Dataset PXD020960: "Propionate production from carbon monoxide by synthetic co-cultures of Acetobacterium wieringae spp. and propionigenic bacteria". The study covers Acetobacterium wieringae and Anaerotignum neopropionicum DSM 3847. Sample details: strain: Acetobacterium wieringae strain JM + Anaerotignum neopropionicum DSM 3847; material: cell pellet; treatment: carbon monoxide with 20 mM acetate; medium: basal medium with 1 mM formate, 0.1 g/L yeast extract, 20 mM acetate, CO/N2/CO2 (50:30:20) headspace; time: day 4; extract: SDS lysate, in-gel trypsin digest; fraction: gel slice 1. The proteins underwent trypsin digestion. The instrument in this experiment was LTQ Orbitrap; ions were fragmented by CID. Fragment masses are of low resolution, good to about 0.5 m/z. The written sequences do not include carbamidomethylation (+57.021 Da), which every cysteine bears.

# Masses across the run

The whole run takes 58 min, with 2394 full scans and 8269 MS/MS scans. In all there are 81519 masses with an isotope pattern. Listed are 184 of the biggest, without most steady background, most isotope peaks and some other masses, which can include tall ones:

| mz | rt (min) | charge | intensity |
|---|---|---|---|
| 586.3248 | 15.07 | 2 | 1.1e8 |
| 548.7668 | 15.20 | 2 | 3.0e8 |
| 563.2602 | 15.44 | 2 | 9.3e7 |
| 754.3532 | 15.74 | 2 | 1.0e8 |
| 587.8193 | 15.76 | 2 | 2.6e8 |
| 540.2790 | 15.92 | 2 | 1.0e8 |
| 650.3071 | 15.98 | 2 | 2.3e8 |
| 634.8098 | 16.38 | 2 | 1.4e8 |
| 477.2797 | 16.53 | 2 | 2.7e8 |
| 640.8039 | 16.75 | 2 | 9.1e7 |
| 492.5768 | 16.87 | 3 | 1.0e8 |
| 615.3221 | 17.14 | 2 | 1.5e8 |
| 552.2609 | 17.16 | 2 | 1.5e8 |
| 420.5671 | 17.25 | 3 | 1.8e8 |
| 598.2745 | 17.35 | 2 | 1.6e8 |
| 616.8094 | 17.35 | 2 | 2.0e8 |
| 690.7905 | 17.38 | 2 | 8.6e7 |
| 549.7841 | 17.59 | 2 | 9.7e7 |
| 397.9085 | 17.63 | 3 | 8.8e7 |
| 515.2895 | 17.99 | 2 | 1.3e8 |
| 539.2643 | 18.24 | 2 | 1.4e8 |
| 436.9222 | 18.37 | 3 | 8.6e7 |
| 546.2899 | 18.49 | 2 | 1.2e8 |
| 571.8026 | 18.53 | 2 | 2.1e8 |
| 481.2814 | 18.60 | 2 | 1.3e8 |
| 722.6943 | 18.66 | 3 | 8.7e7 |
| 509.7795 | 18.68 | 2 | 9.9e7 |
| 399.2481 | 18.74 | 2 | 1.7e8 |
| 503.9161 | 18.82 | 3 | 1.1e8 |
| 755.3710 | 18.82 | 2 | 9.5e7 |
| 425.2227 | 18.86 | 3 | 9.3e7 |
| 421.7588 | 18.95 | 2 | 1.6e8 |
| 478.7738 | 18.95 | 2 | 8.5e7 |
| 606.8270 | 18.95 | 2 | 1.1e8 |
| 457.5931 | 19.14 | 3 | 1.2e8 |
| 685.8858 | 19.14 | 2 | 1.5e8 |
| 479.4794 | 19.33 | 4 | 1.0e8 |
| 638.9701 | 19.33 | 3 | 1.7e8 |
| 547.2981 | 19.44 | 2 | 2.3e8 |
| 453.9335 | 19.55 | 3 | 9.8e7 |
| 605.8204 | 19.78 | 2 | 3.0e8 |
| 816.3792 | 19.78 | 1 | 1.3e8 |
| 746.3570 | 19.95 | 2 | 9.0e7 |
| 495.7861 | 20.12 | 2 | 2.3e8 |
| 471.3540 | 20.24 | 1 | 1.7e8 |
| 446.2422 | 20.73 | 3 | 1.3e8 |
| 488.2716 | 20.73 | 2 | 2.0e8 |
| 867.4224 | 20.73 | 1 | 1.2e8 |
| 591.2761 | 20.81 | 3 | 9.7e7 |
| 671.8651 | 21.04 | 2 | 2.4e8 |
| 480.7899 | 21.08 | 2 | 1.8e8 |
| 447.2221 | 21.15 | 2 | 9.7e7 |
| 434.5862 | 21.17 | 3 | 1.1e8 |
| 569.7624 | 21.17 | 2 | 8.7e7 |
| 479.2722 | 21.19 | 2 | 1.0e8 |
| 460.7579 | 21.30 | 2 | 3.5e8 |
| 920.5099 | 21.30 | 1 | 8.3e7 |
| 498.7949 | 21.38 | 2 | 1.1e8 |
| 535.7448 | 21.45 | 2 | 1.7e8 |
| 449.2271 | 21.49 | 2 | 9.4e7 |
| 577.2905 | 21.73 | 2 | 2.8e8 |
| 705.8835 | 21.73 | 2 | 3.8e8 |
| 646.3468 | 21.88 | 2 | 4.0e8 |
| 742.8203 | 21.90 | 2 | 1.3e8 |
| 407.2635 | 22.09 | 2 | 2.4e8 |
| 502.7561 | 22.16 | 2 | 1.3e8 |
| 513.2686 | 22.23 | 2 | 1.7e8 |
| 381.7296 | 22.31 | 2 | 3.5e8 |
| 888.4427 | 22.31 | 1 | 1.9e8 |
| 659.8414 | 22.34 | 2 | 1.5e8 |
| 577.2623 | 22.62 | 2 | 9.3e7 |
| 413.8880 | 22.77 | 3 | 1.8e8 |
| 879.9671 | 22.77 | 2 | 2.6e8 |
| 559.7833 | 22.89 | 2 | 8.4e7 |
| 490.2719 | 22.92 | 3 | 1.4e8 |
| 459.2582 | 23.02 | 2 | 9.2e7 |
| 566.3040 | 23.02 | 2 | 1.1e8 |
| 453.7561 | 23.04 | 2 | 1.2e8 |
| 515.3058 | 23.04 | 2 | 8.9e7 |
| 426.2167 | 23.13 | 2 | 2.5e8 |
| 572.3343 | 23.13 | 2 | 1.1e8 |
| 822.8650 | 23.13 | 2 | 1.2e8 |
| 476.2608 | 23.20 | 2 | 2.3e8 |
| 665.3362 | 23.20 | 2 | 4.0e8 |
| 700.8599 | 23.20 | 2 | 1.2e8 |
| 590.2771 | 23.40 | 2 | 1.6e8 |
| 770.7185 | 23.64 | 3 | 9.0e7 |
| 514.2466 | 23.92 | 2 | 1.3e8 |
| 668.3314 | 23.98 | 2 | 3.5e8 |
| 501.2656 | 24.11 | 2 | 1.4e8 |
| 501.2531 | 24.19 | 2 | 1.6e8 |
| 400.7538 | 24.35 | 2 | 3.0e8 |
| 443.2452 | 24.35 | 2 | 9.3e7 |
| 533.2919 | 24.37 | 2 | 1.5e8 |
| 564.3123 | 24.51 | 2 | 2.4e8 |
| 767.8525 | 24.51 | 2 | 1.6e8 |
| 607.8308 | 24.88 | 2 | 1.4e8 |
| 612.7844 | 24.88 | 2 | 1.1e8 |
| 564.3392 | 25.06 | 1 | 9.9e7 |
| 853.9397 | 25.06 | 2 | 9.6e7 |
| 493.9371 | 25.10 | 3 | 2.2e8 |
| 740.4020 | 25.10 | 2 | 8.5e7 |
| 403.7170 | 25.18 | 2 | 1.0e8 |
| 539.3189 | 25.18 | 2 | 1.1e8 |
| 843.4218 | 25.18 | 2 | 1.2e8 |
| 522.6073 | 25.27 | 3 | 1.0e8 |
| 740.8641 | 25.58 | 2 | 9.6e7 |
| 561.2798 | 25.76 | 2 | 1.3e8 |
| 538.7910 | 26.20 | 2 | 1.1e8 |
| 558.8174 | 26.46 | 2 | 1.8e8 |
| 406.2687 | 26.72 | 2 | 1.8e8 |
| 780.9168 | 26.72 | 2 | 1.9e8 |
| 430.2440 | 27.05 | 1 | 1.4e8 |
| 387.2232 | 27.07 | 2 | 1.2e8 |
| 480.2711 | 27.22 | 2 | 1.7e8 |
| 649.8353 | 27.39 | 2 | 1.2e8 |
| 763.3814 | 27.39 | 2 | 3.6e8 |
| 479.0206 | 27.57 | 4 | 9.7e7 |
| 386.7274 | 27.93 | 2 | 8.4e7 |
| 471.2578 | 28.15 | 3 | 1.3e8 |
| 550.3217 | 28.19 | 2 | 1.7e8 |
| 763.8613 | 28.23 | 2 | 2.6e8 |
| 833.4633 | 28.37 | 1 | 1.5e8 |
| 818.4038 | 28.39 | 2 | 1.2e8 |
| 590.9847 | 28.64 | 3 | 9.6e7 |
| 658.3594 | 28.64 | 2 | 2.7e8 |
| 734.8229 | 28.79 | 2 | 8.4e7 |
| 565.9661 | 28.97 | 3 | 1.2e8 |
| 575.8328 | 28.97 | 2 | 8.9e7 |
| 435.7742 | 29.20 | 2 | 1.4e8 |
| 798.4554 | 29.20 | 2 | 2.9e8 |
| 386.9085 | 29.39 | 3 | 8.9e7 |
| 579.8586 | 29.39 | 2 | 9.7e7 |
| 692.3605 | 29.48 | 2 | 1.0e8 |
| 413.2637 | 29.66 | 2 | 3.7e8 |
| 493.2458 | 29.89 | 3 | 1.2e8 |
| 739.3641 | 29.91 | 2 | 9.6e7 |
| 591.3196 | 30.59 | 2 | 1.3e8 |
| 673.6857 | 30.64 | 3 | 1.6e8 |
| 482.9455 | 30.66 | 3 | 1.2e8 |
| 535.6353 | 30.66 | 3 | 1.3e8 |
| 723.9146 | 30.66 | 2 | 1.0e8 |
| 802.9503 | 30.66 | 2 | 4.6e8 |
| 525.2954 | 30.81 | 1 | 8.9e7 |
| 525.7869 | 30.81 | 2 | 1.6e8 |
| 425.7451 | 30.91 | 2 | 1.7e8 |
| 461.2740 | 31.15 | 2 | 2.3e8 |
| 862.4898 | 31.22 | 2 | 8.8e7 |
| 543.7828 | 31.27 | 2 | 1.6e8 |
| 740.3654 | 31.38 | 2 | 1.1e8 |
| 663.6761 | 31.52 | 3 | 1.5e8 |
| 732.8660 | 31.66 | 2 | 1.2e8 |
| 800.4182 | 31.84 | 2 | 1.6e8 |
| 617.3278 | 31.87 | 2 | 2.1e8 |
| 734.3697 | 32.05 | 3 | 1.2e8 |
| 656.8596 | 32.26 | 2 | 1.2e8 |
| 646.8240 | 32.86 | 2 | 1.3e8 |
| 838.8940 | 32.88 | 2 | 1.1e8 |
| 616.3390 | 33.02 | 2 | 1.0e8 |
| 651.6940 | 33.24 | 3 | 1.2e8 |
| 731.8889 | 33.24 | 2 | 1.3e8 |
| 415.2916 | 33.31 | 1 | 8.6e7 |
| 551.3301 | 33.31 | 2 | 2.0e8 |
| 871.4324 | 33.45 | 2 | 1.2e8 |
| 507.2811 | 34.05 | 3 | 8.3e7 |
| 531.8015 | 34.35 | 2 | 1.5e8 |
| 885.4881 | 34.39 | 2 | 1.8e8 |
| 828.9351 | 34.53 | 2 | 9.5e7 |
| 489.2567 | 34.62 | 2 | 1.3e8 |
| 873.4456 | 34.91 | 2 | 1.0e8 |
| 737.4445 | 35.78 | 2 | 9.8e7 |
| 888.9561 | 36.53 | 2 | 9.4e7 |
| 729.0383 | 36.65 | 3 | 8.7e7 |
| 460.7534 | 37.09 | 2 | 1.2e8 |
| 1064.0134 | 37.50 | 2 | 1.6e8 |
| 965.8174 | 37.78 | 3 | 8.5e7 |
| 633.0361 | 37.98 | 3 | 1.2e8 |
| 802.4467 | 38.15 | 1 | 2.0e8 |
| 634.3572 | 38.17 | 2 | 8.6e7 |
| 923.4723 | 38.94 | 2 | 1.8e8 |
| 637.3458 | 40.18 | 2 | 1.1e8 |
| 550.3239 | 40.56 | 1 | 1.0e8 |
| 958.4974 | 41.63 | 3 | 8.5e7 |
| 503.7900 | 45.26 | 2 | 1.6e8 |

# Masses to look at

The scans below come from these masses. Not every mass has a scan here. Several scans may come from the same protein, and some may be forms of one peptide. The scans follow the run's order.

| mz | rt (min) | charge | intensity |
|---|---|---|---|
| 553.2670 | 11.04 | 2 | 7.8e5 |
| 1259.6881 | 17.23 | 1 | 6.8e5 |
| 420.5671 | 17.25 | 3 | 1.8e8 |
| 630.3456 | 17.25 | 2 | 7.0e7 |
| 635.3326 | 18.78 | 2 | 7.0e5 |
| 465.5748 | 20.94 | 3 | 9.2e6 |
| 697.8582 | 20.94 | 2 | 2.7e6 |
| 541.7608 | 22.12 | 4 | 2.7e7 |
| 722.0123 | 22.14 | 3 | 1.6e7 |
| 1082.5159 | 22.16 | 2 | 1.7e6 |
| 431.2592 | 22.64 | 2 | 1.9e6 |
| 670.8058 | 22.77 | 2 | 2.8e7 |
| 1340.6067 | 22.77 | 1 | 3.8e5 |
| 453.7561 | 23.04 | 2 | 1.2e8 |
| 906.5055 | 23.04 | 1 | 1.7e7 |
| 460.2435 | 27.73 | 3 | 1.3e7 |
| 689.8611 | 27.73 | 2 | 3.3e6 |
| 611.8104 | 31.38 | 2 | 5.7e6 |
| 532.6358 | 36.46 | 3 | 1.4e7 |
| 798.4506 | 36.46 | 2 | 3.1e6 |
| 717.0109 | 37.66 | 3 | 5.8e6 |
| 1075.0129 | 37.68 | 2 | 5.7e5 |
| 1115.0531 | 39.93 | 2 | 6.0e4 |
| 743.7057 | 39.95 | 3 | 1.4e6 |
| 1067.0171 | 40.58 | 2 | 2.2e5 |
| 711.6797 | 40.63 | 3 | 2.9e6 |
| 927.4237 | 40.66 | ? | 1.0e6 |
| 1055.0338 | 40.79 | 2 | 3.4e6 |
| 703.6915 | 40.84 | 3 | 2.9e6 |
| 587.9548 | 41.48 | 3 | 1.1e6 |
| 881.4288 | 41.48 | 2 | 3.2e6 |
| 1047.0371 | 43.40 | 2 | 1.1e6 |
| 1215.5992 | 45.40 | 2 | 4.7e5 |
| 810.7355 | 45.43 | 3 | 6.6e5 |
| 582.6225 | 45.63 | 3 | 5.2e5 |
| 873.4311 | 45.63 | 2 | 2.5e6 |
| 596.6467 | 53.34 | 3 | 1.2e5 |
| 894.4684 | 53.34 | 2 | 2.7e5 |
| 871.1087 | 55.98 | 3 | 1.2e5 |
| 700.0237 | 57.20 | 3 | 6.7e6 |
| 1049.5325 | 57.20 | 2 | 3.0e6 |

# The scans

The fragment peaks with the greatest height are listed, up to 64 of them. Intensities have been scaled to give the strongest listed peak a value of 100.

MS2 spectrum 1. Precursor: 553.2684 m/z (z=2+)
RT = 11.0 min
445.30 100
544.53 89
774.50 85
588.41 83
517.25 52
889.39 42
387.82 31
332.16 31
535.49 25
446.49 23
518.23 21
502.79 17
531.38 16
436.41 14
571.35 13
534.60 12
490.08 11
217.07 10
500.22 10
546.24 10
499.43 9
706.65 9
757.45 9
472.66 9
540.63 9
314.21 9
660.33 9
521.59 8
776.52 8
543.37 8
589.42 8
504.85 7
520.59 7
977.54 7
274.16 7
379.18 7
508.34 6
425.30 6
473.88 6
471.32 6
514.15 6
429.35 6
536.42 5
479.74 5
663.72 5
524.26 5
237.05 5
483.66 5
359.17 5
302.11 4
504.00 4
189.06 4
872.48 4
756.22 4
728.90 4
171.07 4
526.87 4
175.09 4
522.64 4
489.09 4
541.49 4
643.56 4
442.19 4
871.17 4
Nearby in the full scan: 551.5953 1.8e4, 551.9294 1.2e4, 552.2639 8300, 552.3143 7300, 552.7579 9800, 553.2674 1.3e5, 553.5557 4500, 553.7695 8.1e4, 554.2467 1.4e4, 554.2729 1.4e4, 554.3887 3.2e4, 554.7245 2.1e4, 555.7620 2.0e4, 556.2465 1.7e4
Explained peaks: 445.30 (y8²⁺), 544.53 (precursor-H2O²⁺), 774.50 (y7), 588.41 (y6), 517.25 (y5), 889.39 (y8), 387.82 (y7²⁺), 332.16 (b3 or y3), 502.79 (y9²⁺), 436.41 (y8-H2O²⁺), 571.35 (b5-H2O or y6-NH3), 217.07 (b2), 500.22 (b4-H2O), 757.45 (y7-NH3 or b7-NH3), 314.21 (b3-H2O or y3-H2O), 660.33 (b6), 429.35 (y4-NH3), 189.06 (a2), 872.48 (y8-NH3)
Putative peptide: TDDWAANGKK (prob. 99%)

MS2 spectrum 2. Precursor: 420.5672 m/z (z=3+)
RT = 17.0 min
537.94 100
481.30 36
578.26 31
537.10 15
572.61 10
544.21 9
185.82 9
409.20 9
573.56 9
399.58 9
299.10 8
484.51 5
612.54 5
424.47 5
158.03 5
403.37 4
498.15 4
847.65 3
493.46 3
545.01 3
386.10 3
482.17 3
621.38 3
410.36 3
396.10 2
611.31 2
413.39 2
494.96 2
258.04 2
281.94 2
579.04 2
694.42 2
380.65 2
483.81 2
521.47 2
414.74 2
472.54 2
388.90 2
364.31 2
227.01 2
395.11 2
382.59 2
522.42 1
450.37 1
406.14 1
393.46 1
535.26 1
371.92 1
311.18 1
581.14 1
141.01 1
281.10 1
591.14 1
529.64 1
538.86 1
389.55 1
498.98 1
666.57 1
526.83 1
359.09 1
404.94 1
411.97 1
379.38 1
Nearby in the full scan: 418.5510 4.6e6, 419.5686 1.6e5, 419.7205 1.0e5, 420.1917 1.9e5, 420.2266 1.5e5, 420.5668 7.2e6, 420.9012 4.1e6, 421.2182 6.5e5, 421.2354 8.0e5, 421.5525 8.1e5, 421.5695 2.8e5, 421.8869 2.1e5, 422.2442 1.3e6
Explained peaks: 537.94 (y9²⁺), 481.30 (y8²⁺), 299.10 (b3), 484.51 (y4), 424.47 (y7²⁺), 847.65 (y7), 621.38 (y5), 396.10 (b4-NH3), 413.39 (b4)
Putative peptide: NALNPEHPVIR (prob. 99%)

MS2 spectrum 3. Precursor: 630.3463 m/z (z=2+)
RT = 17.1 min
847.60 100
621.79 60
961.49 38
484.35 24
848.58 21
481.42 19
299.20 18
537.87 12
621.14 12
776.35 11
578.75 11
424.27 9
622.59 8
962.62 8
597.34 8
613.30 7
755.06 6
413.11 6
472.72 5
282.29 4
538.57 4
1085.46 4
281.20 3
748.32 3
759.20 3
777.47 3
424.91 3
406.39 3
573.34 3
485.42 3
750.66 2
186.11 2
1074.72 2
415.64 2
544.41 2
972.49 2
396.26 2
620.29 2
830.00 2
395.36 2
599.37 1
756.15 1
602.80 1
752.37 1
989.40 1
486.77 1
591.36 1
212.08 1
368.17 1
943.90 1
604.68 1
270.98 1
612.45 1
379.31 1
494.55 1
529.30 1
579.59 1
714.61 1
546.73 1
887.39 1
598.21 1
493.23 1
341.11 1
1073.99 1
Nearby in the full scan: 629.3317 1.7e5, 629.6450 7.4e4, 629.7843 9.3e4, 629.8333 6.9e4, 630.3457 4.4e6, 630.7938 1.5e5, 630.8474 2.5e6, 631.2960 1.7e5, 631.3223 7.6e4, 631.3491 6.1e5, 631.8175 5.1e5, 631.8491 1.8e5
Same neutral mass as scan 2, in a different charge state and at about the same time. The peaks in common include scan 2's b3, b4, y4, y7, y7²⁺, y8²⁺ and y9²⁺.
Explained peaks: 847.60 (y7), 961.49 (y8), 484.35 (y4), 848.58 (y7 M+1), 481.42 (y8²⁺), 299.20 (b3), 537.87 (y9²⁺), 776.35 (b7), 424.27 (y7²⁺), 962.62 (y8 M+1), 413.11 (b4), 282.29 (b3-NH3), 1085.46 (b10), 281.20 (b3-H2O), 748.32 (a7), 759.20 (b7-NH3), 777.47 (b7 M+1), 573.34 (y10²⁺), 485.42 (y4 M+1), 186.11 (b2), 1074.72 (y9)
Putative peptide: NALNPEHPVIR (prob. 99%)

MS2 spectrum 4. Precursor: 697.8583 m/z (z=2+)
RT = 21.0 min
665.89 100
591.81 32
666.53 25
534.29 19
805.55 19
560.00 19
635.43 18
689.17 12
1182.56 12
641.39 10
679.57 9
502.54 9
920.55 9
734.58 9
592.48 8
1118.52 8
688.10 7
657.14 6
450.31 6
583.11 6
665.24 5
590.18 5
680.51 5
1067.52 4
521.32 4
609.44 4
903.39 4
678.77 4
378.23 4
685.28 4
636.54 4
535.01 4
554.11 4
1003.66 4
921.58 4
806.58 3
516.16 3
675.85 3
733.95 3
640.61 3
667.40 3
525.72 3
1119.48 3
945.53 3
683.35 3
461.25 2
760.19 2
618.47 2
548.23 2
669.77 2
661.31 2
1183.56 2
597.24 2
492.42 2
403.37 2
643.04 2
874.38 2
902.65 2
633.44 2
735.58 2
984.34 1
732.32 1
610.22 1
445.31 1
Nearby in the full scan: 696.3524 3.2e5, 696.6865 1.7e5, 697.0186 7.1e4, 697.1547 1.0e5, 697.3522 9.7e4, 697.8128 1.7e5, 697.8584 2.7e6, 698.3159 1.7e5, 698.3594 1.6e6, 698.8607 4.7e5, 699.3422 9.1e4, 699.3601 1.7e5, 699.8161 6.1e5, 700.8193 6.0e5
Explained peaks: 591.81 (y10²⁺), 534.29 (y9²⁺), 805.55 (y7), 635.43 (y5), 689.17 (precursor-H2O²⁺), 1182.56 (y10), 641.39 (y11²⁺), 920.55 (y8), 734.58 (y6), 450.31 (y3), 590.18 (b5), 1067.52 (y9), 521.32 (y4), 636.54 (y5 M+1), 921.58 (y8 M+1), 806.58 (y7 M+1), 945.53 (b9), 661.31 (b6), 1183.56 (y10 M+1), 874.38 (b8), 735.58 (y6 M+1)
Putative peptide: IVDM[Oxidation]DAVNAFKR (prob. 99%)

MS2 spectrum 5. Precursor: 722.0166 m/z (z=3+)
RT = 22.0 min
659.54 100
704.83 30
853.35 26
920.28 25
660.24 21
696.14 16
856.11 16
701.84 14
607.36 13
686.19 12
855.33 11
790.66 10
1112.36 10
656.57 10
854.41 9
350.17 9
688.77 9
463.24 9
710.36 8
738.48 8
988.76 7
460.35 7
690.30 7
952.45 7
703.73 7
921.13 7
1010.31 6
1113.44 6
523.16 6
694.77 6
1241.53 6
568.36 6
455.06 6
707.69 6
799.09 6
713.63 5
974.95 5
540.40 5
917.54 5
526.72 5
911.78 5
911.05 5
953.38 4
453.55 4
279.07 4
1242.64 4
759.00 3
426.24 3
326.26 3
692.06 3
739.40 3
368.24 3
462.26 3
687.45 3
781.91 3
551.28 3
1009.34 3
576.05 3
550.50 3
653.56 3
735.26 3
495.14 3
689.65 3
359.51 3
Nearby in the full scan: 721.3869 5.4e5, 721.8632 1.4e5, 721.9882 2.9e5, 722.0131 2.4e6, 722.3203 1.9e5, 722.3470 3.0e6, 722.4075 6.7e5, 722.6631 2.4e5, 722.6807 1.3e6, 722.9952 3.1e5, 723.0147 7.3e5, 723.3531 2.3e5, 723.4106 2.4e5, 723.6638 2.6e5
Explained peaks: 659.54 (y16³⁺), 704.83 (b12-H2O²⁺), 853.35 (y7), 920.28 (y15²⁺), 696.14 (b6), 855.33 (y14²⁺), 1112.36 (y9), 656.57 (b11²⁺), 854.41 (y7 M+1), 738.48 (y6), 460.35 (y4), 952.45 (y8), 1113.44 (y9 M+1), 1241.53 (y10), 568.36 (b5), 455.06 (b4), 799.09 (y13²⁺), 917.54 (b15²⁺), 526.72 (b9²⁺), 953.38 (y8 M+1), 1242.64 (y10 M+1), 326.26 (b3), 739.40 (y6 M+1)
Putative peptide: TSHEIQKVECVDYDELAK (prob. 99%)

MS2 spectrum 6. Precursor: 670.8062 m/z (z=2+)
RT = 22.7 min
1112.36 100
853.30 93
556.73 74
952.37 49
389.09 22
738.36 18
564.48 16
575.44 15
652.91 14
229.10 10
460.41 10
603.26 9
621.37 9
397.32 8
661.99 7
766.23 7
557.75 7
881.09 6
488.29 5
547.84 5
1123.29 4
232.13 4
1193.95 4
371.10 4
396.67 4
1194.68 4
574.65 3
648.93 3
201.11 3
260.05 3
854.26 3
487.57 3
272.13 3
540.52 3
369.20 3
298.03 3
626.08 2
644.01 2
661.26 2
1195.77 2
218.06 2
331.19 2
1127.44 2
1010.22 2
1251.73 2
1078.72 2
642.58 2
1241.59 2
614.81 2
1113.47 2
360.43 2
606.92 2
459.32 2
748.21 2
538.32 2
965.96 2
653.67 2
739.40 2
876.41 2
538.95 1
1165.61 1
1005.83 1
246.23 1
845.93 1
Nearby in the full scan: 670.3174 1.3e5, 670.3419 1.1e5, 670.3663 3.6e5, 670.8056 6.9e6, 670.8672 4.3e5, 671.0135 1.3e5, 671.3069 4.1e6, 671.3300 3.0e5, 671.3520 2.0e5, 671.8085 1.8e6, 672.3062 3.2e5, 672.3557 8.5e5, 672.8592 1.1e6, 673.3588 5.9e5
Relative to scan 5, this peptide measures about 823.43 Da lighter. The peaks in common include scan 5's y4, y6, y7, y8 and y9.
Explained peaks: 1112.36 (y9), 853.30 (y7), 556.73 (y9²⁺), 952.37 (y8), 389.09 (b3), 738.36 (y6), 575.44 (y5), 229.10 (b2), 460.41 (y4), 603.26 (b5), 621.37 (y10²⁺), 766.23 (b6), 881.09 (b7), 488.29 (b4), 1123.29 (b9), 371.10 (b3-H2O), 1194.68 (b10), 854.26 (y7 M+1), 1195.77 (b10 M+1), 218.06 (y2), 331.19 (y3), 1113.47 (y9 M+1), 739.40 (y6 M+1)
Putative peptide: VECVDYDELAK (prob. 99%)

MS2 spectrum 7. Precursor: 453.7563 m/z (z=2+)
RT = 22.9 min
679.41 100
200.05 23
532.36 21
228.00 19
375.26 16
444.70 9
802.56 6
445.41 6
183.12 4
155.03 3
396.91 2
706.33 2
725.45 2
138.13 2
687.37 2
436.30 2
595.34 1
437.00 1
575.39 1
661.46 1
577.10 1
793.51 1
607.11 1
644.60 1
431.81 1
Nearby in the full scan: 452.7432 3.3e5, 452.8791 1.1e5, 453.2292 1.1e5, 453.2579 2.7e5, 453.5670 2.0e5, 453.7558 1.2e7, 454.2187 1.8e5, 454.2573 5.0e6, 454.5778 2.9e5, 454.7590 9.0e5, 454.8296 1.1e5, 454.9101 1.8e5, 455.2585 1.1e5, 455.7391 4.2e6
Explained peaks: 679.41 (y6), 200.05 (a2), 532.36 (y5), 228.00 (b2), 375.26 (b3), 444.70 (precursor-H2O²⁺), 396.91 (y7²⁺)
Putative peptide: NLFGQTVK (prob. 99%)

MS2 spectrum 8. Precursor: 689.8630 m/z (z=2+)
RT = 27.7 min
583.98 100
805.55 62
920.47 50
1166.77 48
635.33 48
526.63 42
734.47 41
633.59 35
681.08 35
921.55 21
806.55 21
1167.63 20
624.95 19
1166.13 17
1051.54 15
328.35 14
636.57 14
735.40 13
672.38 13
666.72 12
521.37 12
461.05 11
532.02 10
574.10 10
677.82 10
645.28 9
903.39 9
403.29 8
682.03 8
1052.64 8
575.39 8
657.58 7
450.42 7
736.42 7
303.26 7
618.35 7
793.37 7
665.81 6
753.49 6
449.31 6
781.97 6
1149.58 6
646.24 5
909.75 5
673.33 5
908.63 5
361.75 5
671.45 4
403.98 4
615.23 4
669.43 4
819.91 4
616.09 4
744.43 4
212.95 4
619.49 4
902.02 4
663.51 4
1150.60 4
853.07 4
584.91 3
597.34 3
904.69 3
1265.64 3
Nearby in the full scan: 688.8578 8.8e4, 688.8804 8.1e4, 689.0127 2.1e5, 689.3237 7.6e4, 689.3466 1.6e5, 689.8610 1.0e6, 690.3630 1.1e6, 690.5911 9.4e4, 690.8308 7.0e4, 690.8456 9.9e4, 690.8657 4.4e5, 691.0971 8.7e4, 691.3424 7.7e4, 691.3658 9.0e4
Against scan 4, this peptide measures about 15.99 Da lighter. Shared peaks include that scan's y3, y4, y5, y6, y7 and y8. Shifted by that mass, divided by the ion's charge: that scan's b5 to 574.10, b6 to 645.28, y9 to 1051.54, y9²⁺ to 526.63, y10 to 1166.77.
Explained peaks: 583.98 (y10²⁺), 805.55 (y7), 920.47 (y8), 1166.77 (y10), 635.33 (y5), 526.63 (y9²⁺), 734.47 (y6), 633.59 (y11²⁺), 681.08 (precursor-H2O²⁺), 921.55 (y8 M+1), 806.55 (y7 M+1), 1167.63 (y10 M+1), 1051.54 (y9), 328.35 (b3), 735.40 (y6 M+1), 521.37 (y4), 461.05 (y8²⁺), 574.10 (b5), 645.28 (b6), 903.39 (y8-NH3), 403.29 (y7²⁺), 1052.64 (y9 M+1), 450.42 (y3), 303.26 (y2), 618.35 (y5-NH3), 1149.58 (y10-NH3), 744.43 (b7), 1150.60 (y10-NH3 M+1), 1265.64 (y11)
Putative peptide: IVDMDAVNAFKR (prob. 99%)

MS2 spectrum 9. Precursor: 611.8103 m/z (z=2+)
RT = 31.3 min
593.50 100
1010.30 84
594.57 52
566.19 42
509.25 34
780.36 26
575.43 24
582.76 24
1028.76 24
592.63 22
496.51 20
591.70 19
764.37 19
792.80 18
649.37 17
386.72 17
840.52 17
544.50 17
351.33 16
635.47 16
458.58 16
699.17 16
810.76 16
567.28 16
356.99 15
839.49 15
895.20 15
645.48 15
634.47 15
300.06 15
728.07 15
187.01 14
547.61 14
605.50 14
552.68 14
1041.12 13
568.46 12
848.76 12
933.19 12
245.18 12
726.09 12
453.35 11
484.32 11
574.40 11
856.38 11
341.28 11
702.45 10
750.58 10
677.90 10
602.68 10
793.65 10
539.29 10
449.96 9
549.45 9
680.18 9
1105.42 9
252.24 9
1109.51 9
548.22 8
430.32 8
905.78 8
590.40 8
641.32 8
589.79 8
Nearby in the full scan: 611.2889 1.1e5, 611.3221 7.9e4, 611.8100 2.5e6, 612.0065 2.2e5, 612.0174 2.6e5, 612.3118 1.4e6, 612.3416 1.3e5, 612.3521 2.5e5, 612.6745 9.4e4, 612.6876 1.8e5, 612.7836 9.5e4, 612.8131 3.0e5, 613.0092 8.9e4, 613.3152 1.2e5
Relative to scan 8, the neutral mass is about 156.11 Da lighter. Shared peaks include that scan's b5. Moved by the same mass: that scan's y7 to 649.37 (y6 here), y8 to 764.37 (y7 here), y10 to 1010.30 (y9 here), y11 to 1109.51 (y10 here).
Explained peaks: 1010.30 (y9), 764.37 (y7), 649.37 (y6), 300.06 (a3), 574.40 (b5), 602.68 (precursor-H2O²⁺), 1109.51 (y10)
Putative peptide: IVDMDAVNAFK (prob. 85%)

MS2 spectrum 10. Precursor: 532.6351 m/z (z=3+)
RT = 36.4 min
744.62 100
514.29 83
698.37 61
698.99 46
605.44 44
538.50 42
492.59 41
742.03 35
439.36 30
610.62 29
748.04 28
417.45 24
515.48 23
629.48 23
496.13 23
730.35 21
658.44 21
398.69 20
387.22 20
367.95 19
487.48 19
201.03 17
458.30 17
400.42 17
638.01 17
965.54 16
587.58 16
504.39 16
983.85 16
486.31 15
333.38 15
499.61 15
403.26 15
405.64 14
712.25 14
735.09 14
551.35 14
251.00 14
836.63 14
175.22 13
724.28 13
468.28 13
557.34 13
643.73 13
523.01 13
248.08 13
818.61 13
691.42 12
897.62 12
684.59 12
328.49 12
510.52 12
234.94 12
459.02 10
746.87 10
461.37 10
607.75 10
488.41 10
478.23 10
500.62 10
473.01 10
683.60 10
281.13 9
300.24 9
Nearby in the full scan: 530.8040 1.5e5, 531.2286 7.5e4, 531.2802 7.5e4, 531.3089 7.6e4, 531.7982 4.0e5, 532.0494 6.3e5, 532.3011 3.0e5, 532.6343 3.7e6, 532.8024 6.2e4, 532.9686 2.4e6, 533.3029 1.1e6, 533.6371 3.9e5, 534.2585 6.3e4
Explained peaks: 698.37 (y13²⁺), 605.44 (y11²⁺), 492.59 (y9²⁺), 742.03 (y14²⁺), 730.35 (y6), 387.22 (b4), 201.03 (b2), 175.22 (y1)
Putative peptide: ISGELLPGVFHVTAR (prob. 98%)

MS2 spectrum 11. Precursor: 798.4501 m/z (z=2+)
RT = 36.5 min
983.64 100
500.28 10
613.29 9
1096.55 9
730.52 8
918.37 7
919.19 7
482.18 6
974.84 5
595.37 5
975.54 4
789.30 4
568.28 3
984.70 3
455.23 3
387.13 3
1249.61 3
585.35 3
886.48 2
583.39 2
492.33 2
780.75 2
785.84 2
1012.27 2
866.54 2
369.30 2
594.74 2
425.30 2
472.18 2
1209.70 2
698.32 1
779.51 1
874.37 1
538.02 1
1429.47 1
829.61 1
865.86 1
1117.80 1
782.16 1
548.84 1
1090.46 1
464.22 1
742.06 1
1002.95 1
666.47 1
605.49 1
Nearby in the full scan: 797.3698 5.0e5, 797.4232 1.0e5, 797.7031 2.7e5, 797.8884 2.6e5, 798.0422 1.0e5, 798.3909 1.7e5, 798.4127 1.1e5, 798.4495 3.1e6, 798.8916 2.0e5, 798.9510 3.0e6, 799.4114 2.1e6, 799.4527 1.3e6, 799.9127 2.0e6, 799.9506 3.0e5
Same neutral mass as scan 10, at another charge and at about the same time. The peaks in common include scan 10's b4, y6 and y9²⁺.
Explained peaks: 983.64 (y9), 500.28 (b5), 613.29 (b6), 1096.55 (y10), 730.52 (y6), 482.18 (b5-H2O), 595.37 (b6-H2O), 789.30 (precursor-H2O²⁺), 984.70 (y9 M+1), 387.13 (b4), 1249.61 (b12), 585.35 (a6), 886.48 (y8), 583.39 (y5), 492.33 (y9²⁺), 866.54 (b9)
Putative peptide: ISGELLPGVFHVTAR (prob. 99%)

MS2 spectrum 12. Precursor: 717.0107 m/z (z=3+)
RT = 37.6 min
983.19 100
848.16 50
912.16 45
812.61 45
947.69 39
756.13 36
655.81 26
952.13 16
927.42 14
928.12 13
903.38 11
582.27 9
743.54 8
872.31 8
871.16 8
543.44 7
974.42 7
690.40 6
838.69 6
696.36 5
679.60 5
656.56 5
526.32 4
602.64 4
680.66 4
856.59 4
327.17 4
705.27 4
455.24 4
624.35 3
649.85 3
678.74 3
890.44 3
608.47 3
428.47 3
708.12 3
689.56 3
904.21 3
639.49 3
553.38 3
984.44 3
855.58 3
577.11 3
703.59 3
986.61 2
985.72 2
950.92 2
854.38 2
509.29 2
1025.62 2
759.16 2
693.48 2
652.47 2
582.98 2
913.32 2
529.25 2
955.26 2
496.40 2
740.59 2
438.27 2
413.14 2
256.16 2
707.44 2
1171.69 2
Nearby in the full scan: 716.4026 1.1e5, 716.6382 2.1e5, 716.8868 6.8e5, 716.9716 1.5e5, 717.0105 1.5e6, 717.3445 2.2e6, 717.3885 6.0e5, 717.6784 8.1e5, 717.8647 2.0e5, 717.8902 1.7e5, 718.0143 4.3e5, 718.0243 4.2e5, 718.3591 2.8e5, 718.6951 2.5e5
Explained peaks: 983.19 (y18²⁺), 848.16 (y15²⁺), 912.16 (y16²⁺), 812.61 (y14²⁺), 947.69 (y17²⁺), 756.13 (y13²⁺), 655.81 (y11²⁺ or y18³⁺), 903.38 (y16-NH3²⁺ or y16-H2O²⁺), 582.27 (y10²⁺), 872.31 (b17²⁺), 526.32 (b6), 327.17 (b4), 455.24 (b5), 986.61 (b10), 854.38 (y7), 509.29 (b6-NH3), 1025.62 (b11-H2O), 652.47 (y5), 256.16 (b3)
Putative peptide: ALAAQALSIFGDHSDVM[Oxidation]ACR (prob. 99%)

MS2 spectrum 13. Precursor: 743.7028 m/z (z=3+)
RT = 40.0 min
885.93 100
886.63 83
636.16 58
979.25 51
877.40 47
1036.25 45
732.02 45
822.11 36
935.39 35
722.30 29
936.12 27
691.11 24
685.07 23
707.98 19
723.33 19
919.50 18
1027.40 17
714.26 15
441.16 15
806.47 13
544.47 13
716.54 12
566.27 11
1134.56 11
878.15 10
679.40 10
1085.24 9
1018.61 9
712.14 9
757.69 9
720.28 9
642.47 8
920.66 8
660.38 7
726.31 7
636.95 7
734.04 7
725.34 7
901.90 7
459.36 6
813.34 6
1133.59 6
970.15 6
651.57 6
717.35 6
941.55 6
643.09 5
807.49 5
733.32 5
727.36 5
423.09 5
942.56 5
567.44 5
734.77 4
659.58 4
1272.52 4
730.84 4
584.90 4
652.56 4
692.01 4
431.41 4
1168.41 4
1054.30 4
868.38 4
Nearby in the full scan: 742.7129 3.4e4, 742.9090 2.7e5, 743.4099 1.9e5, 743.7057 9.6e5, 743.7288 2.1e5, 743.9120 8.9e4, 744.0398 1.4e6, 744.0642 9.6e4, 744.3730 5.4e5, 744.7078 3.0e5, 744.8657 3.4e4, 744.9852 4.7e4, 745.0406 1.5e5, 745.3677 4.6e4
Explained peaks: 885.93 (y16²⁺), 979.25 (y18²⁺), 1036.25 (y19²⁺), 822.11 (y15²⁺), 935.39 (y17²⁺), 691.11 (y19³⁺), 707.98 (y13²⁺), 441.16 (b5-H2O), 716.54 (b7), 757.69 (y14²⁺), 720.28 (y20³⁺), 642.47 (y12²⁺), 459.36 (b5), 717.35 (b7 M+1), 584.90 (y11²⁺)
Putative peptide: ASNSVQEVMDLGCVAHLSAIK (prob. 90%)

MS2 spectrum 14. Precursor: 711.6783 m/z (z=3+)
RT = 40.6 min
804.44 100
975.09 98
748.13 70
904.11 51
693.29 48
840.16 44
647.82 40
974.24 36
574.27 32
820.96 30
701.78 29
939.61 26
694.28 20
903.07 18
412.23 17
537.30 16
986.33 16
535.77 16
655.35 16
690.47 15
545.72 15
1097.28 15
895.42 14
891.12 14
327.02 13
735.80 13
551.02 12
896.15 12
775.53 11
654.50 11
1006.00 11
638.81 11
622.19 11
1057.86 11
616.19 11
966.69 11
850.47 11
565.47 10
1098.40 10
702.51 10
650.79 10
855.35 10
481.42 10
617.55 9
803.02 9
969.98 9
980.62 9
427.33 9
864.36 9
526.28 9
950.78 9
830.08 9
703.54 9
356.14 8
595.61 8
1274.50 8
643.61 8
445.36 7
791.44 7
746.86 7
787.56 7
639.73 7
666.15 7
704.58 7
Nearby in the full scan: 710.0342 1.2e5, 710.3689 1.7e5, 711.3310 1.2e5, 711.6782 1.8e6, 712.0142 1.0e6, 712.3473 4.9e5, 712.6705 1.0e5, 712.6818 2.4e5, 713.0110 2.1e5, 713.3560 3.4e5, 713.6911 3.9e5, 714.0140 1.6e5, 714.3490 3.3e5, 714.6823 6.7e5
Relative to scan 12, this peptide measures about 16.00 Da lighter. Shared peaks include that scan's b4, b6 and b10. Shifted by that mass, divided by the ion's charge: that scan's b17²⁺ to 864.36, y10²⁺ to 574.27, y13²⁺ to 748.13, y14²⁺ to 804.44, y15²⁺ to 840.16.
Explained peaks: 804.44 (y14²⁺), 975.09 (y8 or y18²⁺), 748.13 (y13²⁺), 904.11 (y16²⁺), 840.16 (y15²⁺), 647.82 (y11²⁺), 574.27 (y10²⁺), 939.61 (y17²⁺), 986.33 (b10), 545.72 (y9²⁺), 327.02 (b4), 622.19 (b7-NH3), 855.35 (b17-H2O²⁺), 864.36 (b17²⁺), 526.28 (b6)
Putative peptide: ALAAQALSIFGDHSDVMACR (prob. 99%)

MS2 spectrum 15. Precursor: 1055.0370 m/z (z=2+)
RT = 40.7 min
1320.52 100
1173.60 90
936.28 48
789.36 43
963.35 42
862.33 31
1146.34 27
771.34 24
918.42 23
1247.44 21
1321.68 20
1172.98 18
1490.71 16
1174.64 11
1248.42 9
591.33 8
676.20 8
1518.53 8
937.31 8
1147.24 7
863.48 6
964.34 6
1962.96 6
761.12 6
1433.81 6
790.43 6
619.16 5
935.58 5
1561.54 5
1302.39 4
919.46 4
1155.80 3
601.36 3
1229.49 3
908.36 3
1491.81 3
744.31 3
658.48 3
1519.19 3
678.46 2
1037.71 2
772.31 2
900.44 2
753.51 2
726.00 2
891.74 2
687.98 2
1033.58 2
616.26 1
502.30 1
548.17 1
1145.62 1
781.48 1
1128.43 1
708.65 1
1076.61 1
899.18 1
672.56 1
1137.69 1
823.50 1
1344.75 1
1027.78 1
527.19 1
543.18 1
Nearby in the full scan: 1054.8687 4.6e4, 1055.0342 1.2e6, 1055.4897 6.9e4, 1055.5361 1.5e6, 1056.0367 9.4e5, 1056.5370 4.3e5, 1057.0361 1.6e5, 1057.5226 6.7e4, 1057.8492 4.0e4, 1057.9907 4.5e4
Explained peaks: 1320.52 (y12), 1173.60 (y11), 936.28 (b9), 789.36 (b8), 963.35 (y9), 862.33 (y8), 1146.34 (b11), 771.34 (b8-H2O), 918.42 (b9-H2O), 1247.44 (b12), 1321.68 (y12 M+1), 1490.71 (y14), 1174.64 (y11 M+1), 1248.42 (b12 M+1), 676.20 (b7), 1518.53 (b15), 937.31 (b9 M+1), 1147.24 (b11 M+1), 863.48 (y8 M+1), 964.34 (y9 M+1), 1962.96 (b19), 1433.81 (y13), 790.43 (b8 M+1), 619.16 (b6), 1561.54 (y15), 1302.39 (y12-H2O), 919.46 (b9-H2O M+1), 601.36 (b6-H2O), 1229.49 (b12-H2O), 908.36 (a9), 1491.81 (y14 M+1), 658.48 (b7-H2O), 678.46 (y6), 772.31 (b8-H2O M+1)
Putative peptide: AFTEVAGIFPITPSSPM[Oxidation]AEK (prob. 99%)

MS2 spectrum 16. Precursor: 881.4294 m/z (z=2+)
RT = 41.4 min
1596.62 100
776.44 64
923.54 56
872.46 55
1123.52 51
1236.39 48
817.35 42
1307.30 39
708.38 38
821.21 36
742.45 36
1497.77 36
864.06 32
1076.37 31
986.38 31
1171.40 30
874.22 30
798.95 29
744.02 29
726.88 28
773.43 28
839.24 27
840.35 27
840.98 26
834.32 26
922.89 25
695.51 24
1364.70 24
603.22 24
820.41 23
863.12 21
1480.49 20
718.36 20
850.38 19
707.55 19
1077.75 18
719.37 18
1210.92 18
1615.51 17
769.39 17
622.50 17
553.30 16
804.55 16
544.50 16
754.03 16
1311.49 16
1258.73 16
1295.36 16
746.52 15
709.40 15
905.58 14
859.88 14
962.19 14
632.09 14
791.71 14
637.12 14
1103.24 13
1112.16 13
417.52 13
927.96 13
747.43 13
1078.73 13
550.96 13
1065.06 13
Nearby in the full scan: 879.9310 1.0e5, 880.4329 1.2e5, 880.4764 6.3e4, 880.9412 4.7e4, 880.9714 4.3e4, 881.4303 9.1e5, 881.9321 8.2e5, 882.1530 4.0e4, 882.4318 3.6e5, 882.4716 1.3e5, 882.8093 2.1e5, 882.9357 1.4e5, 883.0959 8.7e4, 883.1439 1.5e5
Relative to scan 12, the neutral mass is about 387.17 Da lighter. The peaks in common include that scan's b10. Shifted by that mass, divided by the ion's charge: that scan's y16²⁺ to 718.36 (y13²⁺ here), y17²⁺ to 754.03 (y14²⁺ here).
Explained peaks: 1596.62 (b16), 776.44 (y7), 923.54 (y8), 872.46 (precursor-H2O²⁺), 1123.52 (y10), 1236.39 (y11), 1307.30 (y12), 708.38 (b8-H2O), 1497.77 (b15), 986.38 (b10), 798.95 (b16²⁺), 839.24 (b9), 1364.70 (b14-H2O), 718.36 (y13²⁺), 754.03 (y14²⁺), 709.40 (b8-H2O M+1)
Putative peptide: ALAAQALSIFGDHSDVM[Oxidation] (prob. 99%)

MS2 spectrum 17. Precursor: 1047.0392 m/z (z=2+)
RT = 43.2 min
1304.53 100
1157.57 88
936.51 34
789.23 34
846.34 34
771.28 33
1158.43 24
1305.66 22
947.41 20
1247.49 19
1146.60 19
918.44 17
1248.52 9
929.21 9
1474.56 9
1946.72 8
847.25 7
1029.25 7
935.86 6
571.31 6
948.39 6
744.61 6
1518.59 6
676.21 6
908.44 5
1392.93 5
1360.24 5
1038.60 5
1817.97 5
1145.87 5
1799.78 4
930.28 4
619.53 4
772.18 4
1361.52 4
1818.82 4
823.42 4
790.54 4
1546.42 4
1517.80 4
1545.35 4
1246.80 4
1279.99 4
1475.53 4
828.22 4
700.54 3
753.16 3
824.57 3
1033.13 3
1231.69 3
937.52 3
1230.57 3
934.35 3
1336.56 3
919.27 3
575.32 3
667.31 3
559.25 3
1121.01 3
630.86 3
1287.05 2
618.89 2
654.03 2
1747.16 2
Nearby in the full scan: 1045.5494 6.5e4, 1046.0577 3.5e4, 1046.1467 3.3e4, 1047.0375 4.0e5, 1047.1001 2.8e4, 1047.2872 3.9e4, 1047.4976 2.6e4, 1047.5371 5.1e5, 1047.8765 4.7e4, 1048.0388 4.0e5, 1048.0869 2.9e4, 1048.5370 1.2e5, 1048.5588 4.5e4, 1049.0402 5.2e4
Relative to scan 15, the neutral mass is about 16.00 Da lighter. The peaks in common include that scan's b7, b8, b9, b11, b12 and b15. Moved by the same mass: that scan's b19 to 1946.72, y8 to 846.34, y9 to 947.41, y11 to 1157.57, y12 to 1304.53.
Explained peaks: 1304.53 (y12), 1157.57 (y11), 936.51 (b9), 789.23 (b8), 846.34 (y8), 771.28 (b8-H2O), 1158.43 (y11 M+1), 1305.66 (y12 M+1), 947.41 (y9), 1247.49 (b12), 1146.60 (b11), 918.44 (b9-H2O), 1248.52 (b12 M+1), 929.21 (y9-H2O or y18-H2O²⁺), 1474.56 (y14), 1946.72 (b19), 847.25 (y8 M+1), 948.39 (y9 M+1), 1518.59 (b15), 676.21 (b7), 908.44 (a9), 1817.97 (b18), 1799.78 (b18-H2O), 772.18 (b8-H2O M+1), 1818.82 (b18 M+1), 1475.53 (y14 M+1), 828.22 (y8-H2O), 937.52 (b9 M+1), 919.27 (b9-H2O M+1), 575.32 (y5)
Putative peptide: AFTEVAGIFPITPSSPMAEK (prob. 99%)

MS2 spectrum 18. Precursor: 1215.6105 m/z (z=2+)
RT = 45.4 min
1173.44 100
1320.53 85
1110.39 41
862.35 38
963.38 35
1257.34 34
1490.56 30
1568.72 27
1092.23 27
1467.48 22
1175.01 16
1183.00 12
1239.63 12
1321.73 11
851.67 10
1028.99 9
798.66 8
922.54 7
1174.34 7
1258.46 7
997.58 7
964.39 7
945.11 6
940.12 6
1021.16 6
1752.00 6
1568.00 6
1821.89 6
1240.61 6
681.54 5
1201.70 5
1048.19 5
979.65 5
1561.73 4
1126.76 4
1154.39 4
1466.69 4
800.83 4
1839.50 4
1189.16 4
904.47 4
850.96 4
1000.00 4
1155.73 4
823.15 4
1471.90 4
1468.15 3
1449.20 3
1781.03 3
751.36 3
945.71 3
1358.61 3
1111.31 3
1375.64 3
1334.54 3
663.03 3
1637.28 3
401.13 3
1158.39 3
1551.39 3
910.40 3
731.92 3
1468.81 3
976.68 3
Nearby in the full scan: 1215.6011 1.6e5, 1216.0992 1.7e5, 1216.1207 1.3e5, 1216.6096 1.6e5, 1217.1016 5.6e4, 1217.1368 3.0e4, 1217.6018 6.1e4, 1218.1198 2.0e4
Against scan 15, this peptide measures about 321.15 Da heavier. The peaks in common include that scan's y8, y9, y11, y12, y14 and y15. Shifted by that mass: scan 15's b6 to 940.12 (b9 here), b8 to 1110.39 (b11 here), b9 to 1257.34 (b12 here), b11 to 1467.48 (b14 here), b12 to 1568.72 (b15 here).
Explained peaks: 1173.44 (y11), 1320.53 (y12), 1110.39 (b11), 862.35 (y8), 963.38 (y9), 1257.34 (b12), 1490.56 (y14), 1568.72 (b15), 1092.23 (b11-H2O), 1467.48 (b14), 1239.63 (b12-H2O), 1321.73 (y12 M+1), 1174.34 (y11 M+1), 1258.46 (b12 M+1), 964.39 (y9 M+1), 940.12 (b9), 1821.89 (b18-H2O), 1240.61 (b12-H2O M+1), 1561.73 (y15), 1111.31 (b11 M+1)
Putative peptide: ASYAFTEVAGIFPITPSSPM[Oxidation]AEK (prob. 90%)

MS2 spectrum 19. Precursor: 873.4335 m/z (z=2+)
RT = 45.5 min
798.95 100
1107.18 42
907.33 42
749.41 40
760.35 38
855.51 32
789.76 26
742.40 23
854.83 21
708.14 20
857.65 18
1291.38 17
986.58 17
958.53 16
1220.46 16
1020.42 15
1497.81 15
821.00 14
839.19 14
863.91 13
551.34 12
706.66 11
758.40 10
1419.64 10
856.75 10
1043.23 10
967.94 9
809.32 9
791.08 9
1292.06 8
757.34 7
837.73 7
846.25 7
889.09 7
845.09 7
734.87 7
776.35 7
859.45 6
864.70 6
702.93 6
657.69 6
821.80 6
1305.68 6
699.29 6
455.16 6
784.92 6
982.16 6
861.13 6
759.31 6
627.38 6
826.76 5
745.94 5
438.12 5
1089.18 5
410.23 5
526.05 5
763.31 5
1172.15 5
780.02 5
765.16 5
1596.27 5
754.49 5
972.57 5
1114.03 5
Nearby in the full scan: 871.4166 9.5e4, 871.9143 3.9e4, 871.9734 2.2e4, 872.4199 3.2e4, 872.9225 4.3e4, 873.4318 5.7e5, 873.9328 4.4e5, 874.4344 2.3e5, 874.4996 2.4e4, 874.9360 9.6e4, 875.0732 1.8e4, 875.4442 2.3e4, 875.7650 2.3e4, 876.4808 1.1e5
Relative to scan 16, this peptide measures about 15.99 Da lighter. The peaks in common include scan 16's b10, b15 and b16²⁺. Moved by the same mass: that scan's y7 to 760.35, y8 to 907.33, y10 to 1107.18, y11 to 1220.46, y12 to 1291.38.
Explained peaks: 798.95 (b16²⁺), 1107.18 (y10), 907.33 (y8), 749.41 (b15²⁺), 760.35 (y7), 742.40 (y7-H2O), 1291.38 (y12), 986.58 (b10), 958.53 (a10), 1220.46 (y11), 1020.42 (y9), 1497.81 (b15), 1419.64 (y13), 455.16 (b5), 745.94 (y14²⁺), 438.12 (b5-NH3)
Putative peptide: ALAAQALSIFGDHSDVM (prob. 99%)

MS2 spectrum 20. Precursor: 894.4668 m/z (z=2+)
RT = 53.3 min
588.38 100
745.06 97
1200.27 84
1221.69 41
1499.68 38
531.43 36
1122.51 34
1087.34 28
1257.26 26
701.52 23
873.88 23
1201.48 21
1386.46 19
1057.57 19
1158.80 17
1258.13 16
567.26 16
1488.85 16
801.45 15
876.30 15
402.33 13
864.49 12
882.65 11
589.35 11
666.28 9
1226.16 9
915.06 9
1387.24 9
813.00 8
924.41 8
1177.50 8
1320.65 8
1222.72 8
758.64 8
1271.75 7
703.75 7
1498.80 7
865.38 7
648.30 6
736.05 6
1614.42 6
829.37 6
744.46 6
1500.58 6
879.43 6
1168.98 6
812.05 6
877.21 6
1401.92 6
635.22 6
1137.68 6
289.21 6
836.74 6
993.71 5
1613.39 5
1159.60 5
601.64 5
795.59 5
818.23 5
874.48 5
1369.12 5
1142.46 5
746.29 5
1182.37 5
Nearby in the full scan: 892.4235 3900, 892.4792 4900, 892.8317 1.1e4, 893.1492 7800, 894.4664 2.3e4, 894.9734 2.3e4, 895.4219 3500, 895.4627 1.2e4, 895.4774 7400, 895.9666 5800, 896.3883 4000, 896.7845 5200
Explained peaks: 588.38 (y5), 745.06 (y13²⁺), 1221.69 (y10), 1499.68 (b14), 531.43 (y4), 1122.51 (y9), 1087.34 (b10), 701.52 (y6), 1386.46 (b13), 567.26 (b6), 1488.85 (y13), 801.45 (y14²⁺), 402.33 (y3), 864.49 (y7), 589.35 (y5 M+1), 666.28 (b7), 924.41 (b9), 1320.65 (y11), 1222.72 (y10 M+1), 865.38 (y7 M+1), 648.30 (b7-H2O), 1500.58 (b14 M+1), 289.21 (y2), 795.59 (b8)
Putative peptide: DALPAVVEEYLGEINR (prob. 99%)

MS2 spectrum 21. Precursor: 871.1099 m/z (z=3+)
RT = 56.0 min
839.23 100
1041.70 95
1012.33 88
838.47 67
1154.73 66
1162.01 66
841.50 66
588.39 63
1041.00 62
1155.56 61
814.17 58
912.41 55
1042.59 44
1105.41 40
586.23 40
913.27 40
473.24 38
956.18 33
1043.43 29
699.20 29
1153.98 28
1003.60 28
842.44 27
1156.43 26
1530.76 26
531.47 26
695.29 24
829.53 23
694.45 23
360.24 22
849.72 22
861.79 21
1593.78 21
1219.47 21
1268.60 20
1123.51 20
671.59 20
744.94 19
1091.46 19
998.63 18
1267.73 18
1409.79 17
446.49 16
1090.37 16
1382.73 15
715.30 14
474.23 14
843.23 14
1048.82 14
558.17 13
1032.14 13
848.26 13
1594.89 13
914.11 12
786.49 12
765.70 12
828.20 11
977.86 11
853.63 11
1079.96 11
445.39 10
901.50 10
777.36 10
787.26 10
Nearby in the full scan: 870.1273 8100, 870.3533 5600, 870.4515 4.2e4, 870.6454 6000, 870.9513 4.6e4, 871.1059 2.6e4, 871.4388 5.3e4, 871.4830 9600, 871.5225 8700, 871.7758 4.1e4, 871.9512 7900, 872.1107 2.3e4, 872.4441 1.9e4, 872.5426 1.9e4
Against scan 20, the neutral mass is about 823.39 Da heavier. Shared peaks include scan 20's y4, y5 and y13²⁺.
Explained peaks: 1012.33 (b18²⁺), 1162.01 (b21²⁺), 588.39 (y5), 1041.00 (b19²⁺), 956.18 (b17²⁺), 1003.60 (b18-H2O²⁺), 531.47 (y4), 1219.47 (b22²⁺), 1123.51 (b10), 744.94 (y13²⁺), 1032.14 (b19-H2O²⁺), 828.20 (y22³⁺ or y15-H2O²⁺)
Putative peptide: EAANKFYDALPAVVEEYLGEINR (prob. 90%)

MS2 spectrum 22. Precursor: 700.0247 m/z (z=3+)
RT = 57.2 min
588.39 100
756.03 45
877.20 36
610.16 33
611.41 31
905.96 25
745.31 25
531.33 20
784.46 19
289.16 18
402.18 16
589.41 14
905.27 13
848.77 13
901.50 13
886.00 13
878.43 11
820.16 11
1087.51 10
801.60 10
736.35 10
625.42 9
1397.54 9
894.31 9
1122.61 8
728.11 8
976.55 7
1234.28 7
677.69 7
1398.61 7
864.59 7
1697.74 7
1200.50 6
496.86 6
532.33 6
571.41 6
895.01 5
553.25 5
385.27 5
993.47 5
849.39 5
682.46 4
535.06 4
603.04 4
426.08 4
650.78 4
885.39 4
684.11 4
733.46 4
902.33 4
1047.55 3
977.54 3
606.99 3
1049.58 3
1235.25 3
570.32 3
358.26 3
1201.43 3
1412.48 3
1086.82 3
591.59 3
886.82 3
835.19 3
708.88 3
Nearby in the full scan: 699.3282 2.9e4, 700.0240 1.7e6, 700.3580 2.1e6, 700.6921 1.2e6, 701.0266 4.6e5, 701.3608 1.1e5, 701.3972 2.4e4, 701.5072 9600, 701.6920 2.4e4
Compared with scan 20, this peptide measures about 310.13 Da heavier. The peaks in common include that scan's y2, y3, y4, y5, y7, y9, y13²⁺ and y14²⁺. Moved by the same mass: scan 20's b6 to 877.20 (b8 here), b10 to 1397.54 (b12 here).
Explained peaks: 588.39 (y5), 756.03 (b13²⁺), 877.20 (b8), 610.16 (b5), 611.41 (y10²⁺), 745.31 (y13²⁺), 531.33 (y4), 784.46 (b14²⁺), 289.16 (y2), 402.18 (y3), 589.41 (y5 M+1), 905.27 (b16²⁺), 848.77 (b15²⁺), 1087.51 (b10-H2O), 801.60 (y14²⁺), 736.35 (y13-NH3²⁺ or y13-H2O²⁺), 1397.54 (b12), 894.31 (y16²⁺), 1122.61 (y9), 1398.61 (b12 M+1), 864.59 (y7), 532.33 (y4 M+1), 385.27 (y3-NH3), 993.47 (y8), 426.08 (b3), 885.39 (y16-H2O²⁺), 570.32 (y5-H2O)
Putative peptide: FYDALPAVVEEYLGEINR (prob. 99%)

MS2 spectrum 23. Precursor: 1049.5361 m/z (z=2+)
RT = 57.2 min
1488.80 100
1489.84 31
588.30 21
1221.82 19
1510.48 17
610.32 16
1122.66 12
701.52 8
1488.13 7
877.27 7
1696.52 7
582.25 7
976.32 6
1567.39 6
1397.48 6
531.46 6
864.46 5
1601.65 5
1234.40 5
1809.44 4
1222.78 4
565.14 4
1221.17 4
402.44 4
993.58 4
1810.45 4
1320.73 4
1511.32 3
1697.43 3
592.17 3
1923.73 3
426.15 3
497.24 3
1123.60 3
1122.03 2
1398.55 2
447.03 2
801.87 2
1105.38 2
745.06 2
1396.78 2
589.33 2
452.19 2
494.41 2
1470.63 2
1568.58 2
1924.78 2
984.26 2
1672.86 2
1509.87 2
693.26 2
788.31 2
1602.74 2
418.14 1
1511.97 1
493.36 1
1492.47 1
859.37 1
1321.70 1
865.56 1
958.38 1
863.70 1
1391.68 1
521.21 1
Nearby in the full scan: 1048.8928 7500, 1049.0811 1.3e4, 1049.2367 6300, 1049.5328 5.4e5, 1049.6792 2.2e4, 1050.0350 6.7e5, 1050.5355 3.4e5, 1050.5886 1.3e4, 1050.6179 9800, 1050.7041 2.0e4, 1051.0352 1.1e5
Same neutral mass as scan 22, in a different charge state and at about the same time. Shared peaks include scan 22's b5, b8, b12, y5, y7, y8, y9 and y13²⁺.
Explained peaks: 1488.80 (y13), 1489.84 (y13 M+1), 588.30 (y5), 1221.82 (y10), 1510.48 (b13), 610.32 (b5), 1122.66 (y9), 701.52 (y6), 877.27 (b8), 582.25 (a5), 1397.48 (b12), 864.46 (y7), 1601.65 (y14), 1234.40 (b11), 1222.78 (y10 M+1), 993.58 (y8), 1320.73 (y11), 1511.32 (b13 M+1), 592.17 (b5-H2O), 1923.73 (b17), 426.15 (b3), 497.24 (b4), 1123.60 (y9 M+1), 1398.55 (b12 M+1), 745.06 (y13²⁺), 589.33 (y5 M+1), 1924.78 (b17 M+1), 1602.74 (y14 M+1), 859.37 (b8-H2O), 1321.70 (y11 M+1), 865.56 (y7 M+1), 958.38 (b9-H2O)
Putative peptide: FYDALPAVVEEYLGEINR (prob. 99%)

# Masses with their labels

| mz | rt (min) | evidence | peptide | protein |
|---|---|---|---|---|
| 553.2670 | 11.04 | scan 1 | TDDWAANGKK | Pyruvate:ferredoxin oxidoreductase (A0A136WEC6) |
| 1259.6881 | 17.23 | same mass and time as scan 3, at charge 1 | NALNPEHPVIR | Pyruvate:ferredoxin oxidoreductase (A0A136WEC6) |
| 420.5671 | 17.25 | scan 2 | NALNPEHPVIR | Pyruvate:ferredoxin oxidoreductase (A0A136WEC6) |
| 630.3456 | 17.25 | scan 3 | NALNPEHPVIR | Pyruvate:ferredoxin oxidoreductase (A0A136WEC6) |
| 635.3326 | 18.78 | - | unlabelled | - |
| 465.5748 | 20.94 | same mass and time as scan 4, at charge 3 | IVDM[Oxidation]DAVNAFKR | Pyruvate:ferredoxin oxidoreductase (A0A136WEC6) |
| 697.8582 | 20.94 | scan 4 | IVDM[Oxidation]DAVNAFKR | Pyruvate:ferredoxin oxidoreductase (A0A136WEC6) |
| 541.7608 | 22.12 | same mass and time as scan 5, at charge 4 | TSHEIQKVECVDYDELAK | Pyruvate:ferredoxin oxidoreductase (A0A136WEC6) |
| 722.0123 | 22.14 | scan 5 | TSHEIQKVECVDYDELAK | Pyruvate:ferredoxin oxidoreductase (A0A136WEC6) |
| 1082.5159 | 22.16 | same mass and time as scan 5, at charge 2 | TSHEIQKVECVDYDELAK | Pyruvate:ferredoxin oxidoreductase (A0A136WEC6) |
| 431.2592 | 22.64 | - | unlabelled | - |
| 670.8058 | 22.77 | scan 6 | VECVDYDELAK | Pyruvate:ferredoxin oxidoreductase (A0A136WEC6) |
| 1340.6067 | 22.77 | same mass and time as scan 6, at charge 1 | VECVDYDELAK | Pyruvate:ferredoxin oxidoreductase (A0A136WEC6) |
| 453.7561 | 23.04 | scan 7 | NLFGQTVK | Pyruvate:ferredoxin oxidoreductase (A0A136WEC6) |
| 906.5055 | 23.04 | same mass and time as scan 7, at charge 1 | NLFGQTVK | Pyruvate:ferredoxin oxidoreductase (A0A136WEC6) |
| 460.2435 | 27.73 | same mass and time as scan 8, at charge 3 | IVDMDAVNAFKR | Pyruvate:ferredoxin oxidoreductase (A0A136WEC6) |
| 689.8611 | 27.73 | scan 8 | IVDMDAVNAFKR | Pyruvate:ferredoxin oxidoreductase (A0A136WEC6) |
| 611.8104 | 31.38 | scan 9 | IVDMDAVNAFK | Pyruvate:ferredoxin oxidoreductase (A0A136WEC6) |
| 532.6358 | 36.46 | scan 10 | ISGELLPGVFHVTAR | Pyruvate:ferredoxin oxidoreductase (A0A136WEC6) |
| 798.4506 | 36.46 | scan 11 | ISGELLPGVFHVTAR | Pyruvate:ferredoxin oxidoreductase (A0A136WEC6) |
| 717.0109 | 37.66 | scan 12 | ALAAQALSIFGDHSDVM[Oxidation]ACR | Pyruvate:ferredoxin oxidoreductase (A0A136WEC6) |
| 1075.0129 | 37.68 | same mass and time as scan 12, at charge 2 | ALAAQALSIFGDHSDVM[Oxidation]ACR | Pyruvate:ferredoxin oxidoreductase (A0A136WEC6) |
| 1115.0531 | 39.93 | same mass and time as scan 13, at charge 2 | ASNSVQEVMDLGCVAHLSAIK | Pyruvate:ferredoxin oxidoreductase (A0A136WEC6) |
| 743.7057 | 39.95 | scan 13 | ASNSVQEVMDLGCVAHLSAIK | Pyruvate:ferredoxin oxidoreductase (A0A136WEC6) |
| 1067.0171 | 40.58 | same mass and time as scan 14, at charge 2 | ALAAQALSIFGDHSDVMACR | Pyruvate:ferredoxin oxidoreductase (A0A136WEC6) |
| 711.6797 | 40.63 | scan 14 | ALAAQALSIFGDHSDVMACR | Pyruvate:ferredoxin oxidoreductase (A0A136WEC6) |
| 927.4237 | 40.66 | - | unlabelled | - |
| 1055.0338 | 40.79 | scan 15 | AFTEVAGIFPITPSSPM[Oxidation]AEK | Pyruvate:ferredoxin oxidoreductase (A0A136WEC6) |
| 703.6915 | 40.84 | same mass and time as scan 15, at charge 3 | AFTEVAGIFPITPSSPM[Oxidation]AEK | Pyruvate:ferredoxin oxidoreductase (A0A136WEC6) |
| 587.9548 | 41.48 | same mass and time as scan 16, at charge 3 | ALAAQALSIFGDHSDVM[Oxidation] | Pyruvate:ferredoxin oxidoreductase (A0A136WEC6) |
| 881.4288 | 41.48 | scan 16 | ALAAQALSIFGDHSDVM[Oxidation] | Pyruvate:ferredoxin oxidoreductase (A0A136WEC6) |
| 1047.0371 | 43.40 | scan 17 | AFTEVAGIFPITPSSPMAEK | Pyruvate:ferredoxin oxidoreductase (A0A136WEC6) |
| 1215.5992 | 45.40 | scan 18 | ASYAFTEVAGIFPITPSSPM[Oxidation]AEK | Pyruvate:ferredoxin oxidoreductase (A0A136WEC6) |
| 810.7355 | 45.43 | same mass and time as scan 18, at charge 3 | ASYAFTEVAGIFPITPSSPM[Oxidation]AEK | Pyruvate:ferredoxin oxidoreductase (A0A136WEC6) |
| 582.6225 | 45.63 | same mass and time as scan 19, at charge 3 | ALAAQALSIFGDHSDVM | Pyruvate:ferredoxin oxidoreductase (A0A136WEC6) |
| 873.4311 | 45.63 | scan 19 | ALAAQALSIFGDHSDVM | Pyruvate:ferredoxin oxidoreductase (A0A136WEC6) |
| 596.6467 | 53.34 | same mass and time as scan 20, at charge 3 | DALPAVVEEYLGEINR | Pyruvate:ferredoxin oxidoreductase (A0A136WEC6) |
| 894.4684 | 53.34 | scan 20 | DALPAVVEEYLGEINR | Pyruvate:ferredoxin oxidoreductase (A0A136WEC6) |
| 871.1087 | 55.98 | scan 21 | EAANKFYDALPAVVEEYLGEINR | Pyruvate:ferredoxin oxidoreductase (A0A136WEC6) |
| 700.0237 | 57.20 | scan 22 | FYDALPAVVEEYLGEINR | Pyruvate:ferredoxin oxidoreductase (A0A136WEC6) |
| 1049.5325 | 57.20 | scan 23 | FYDALPAVVEEYLGEINR | Pyruvate:ferredoxin oxidoreductase (A0A136WEC6) |

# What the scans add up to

- Scans 1, 2, 3, 4, 5, 6, 7, 8, 9, 10, 11, 12, 13, 14, 15, 16, 17, 18, 19, 20, 21, 22 and 23: 16 peptides of Pyruvate:ferredoxin oxidoreductase (nifJ_3, A0A136WEC6, Anaerotignum neopropionicum). These scans cover residues 17-57, 100-134, 142-162, 176-216 and 230-252 of its 1175 residues.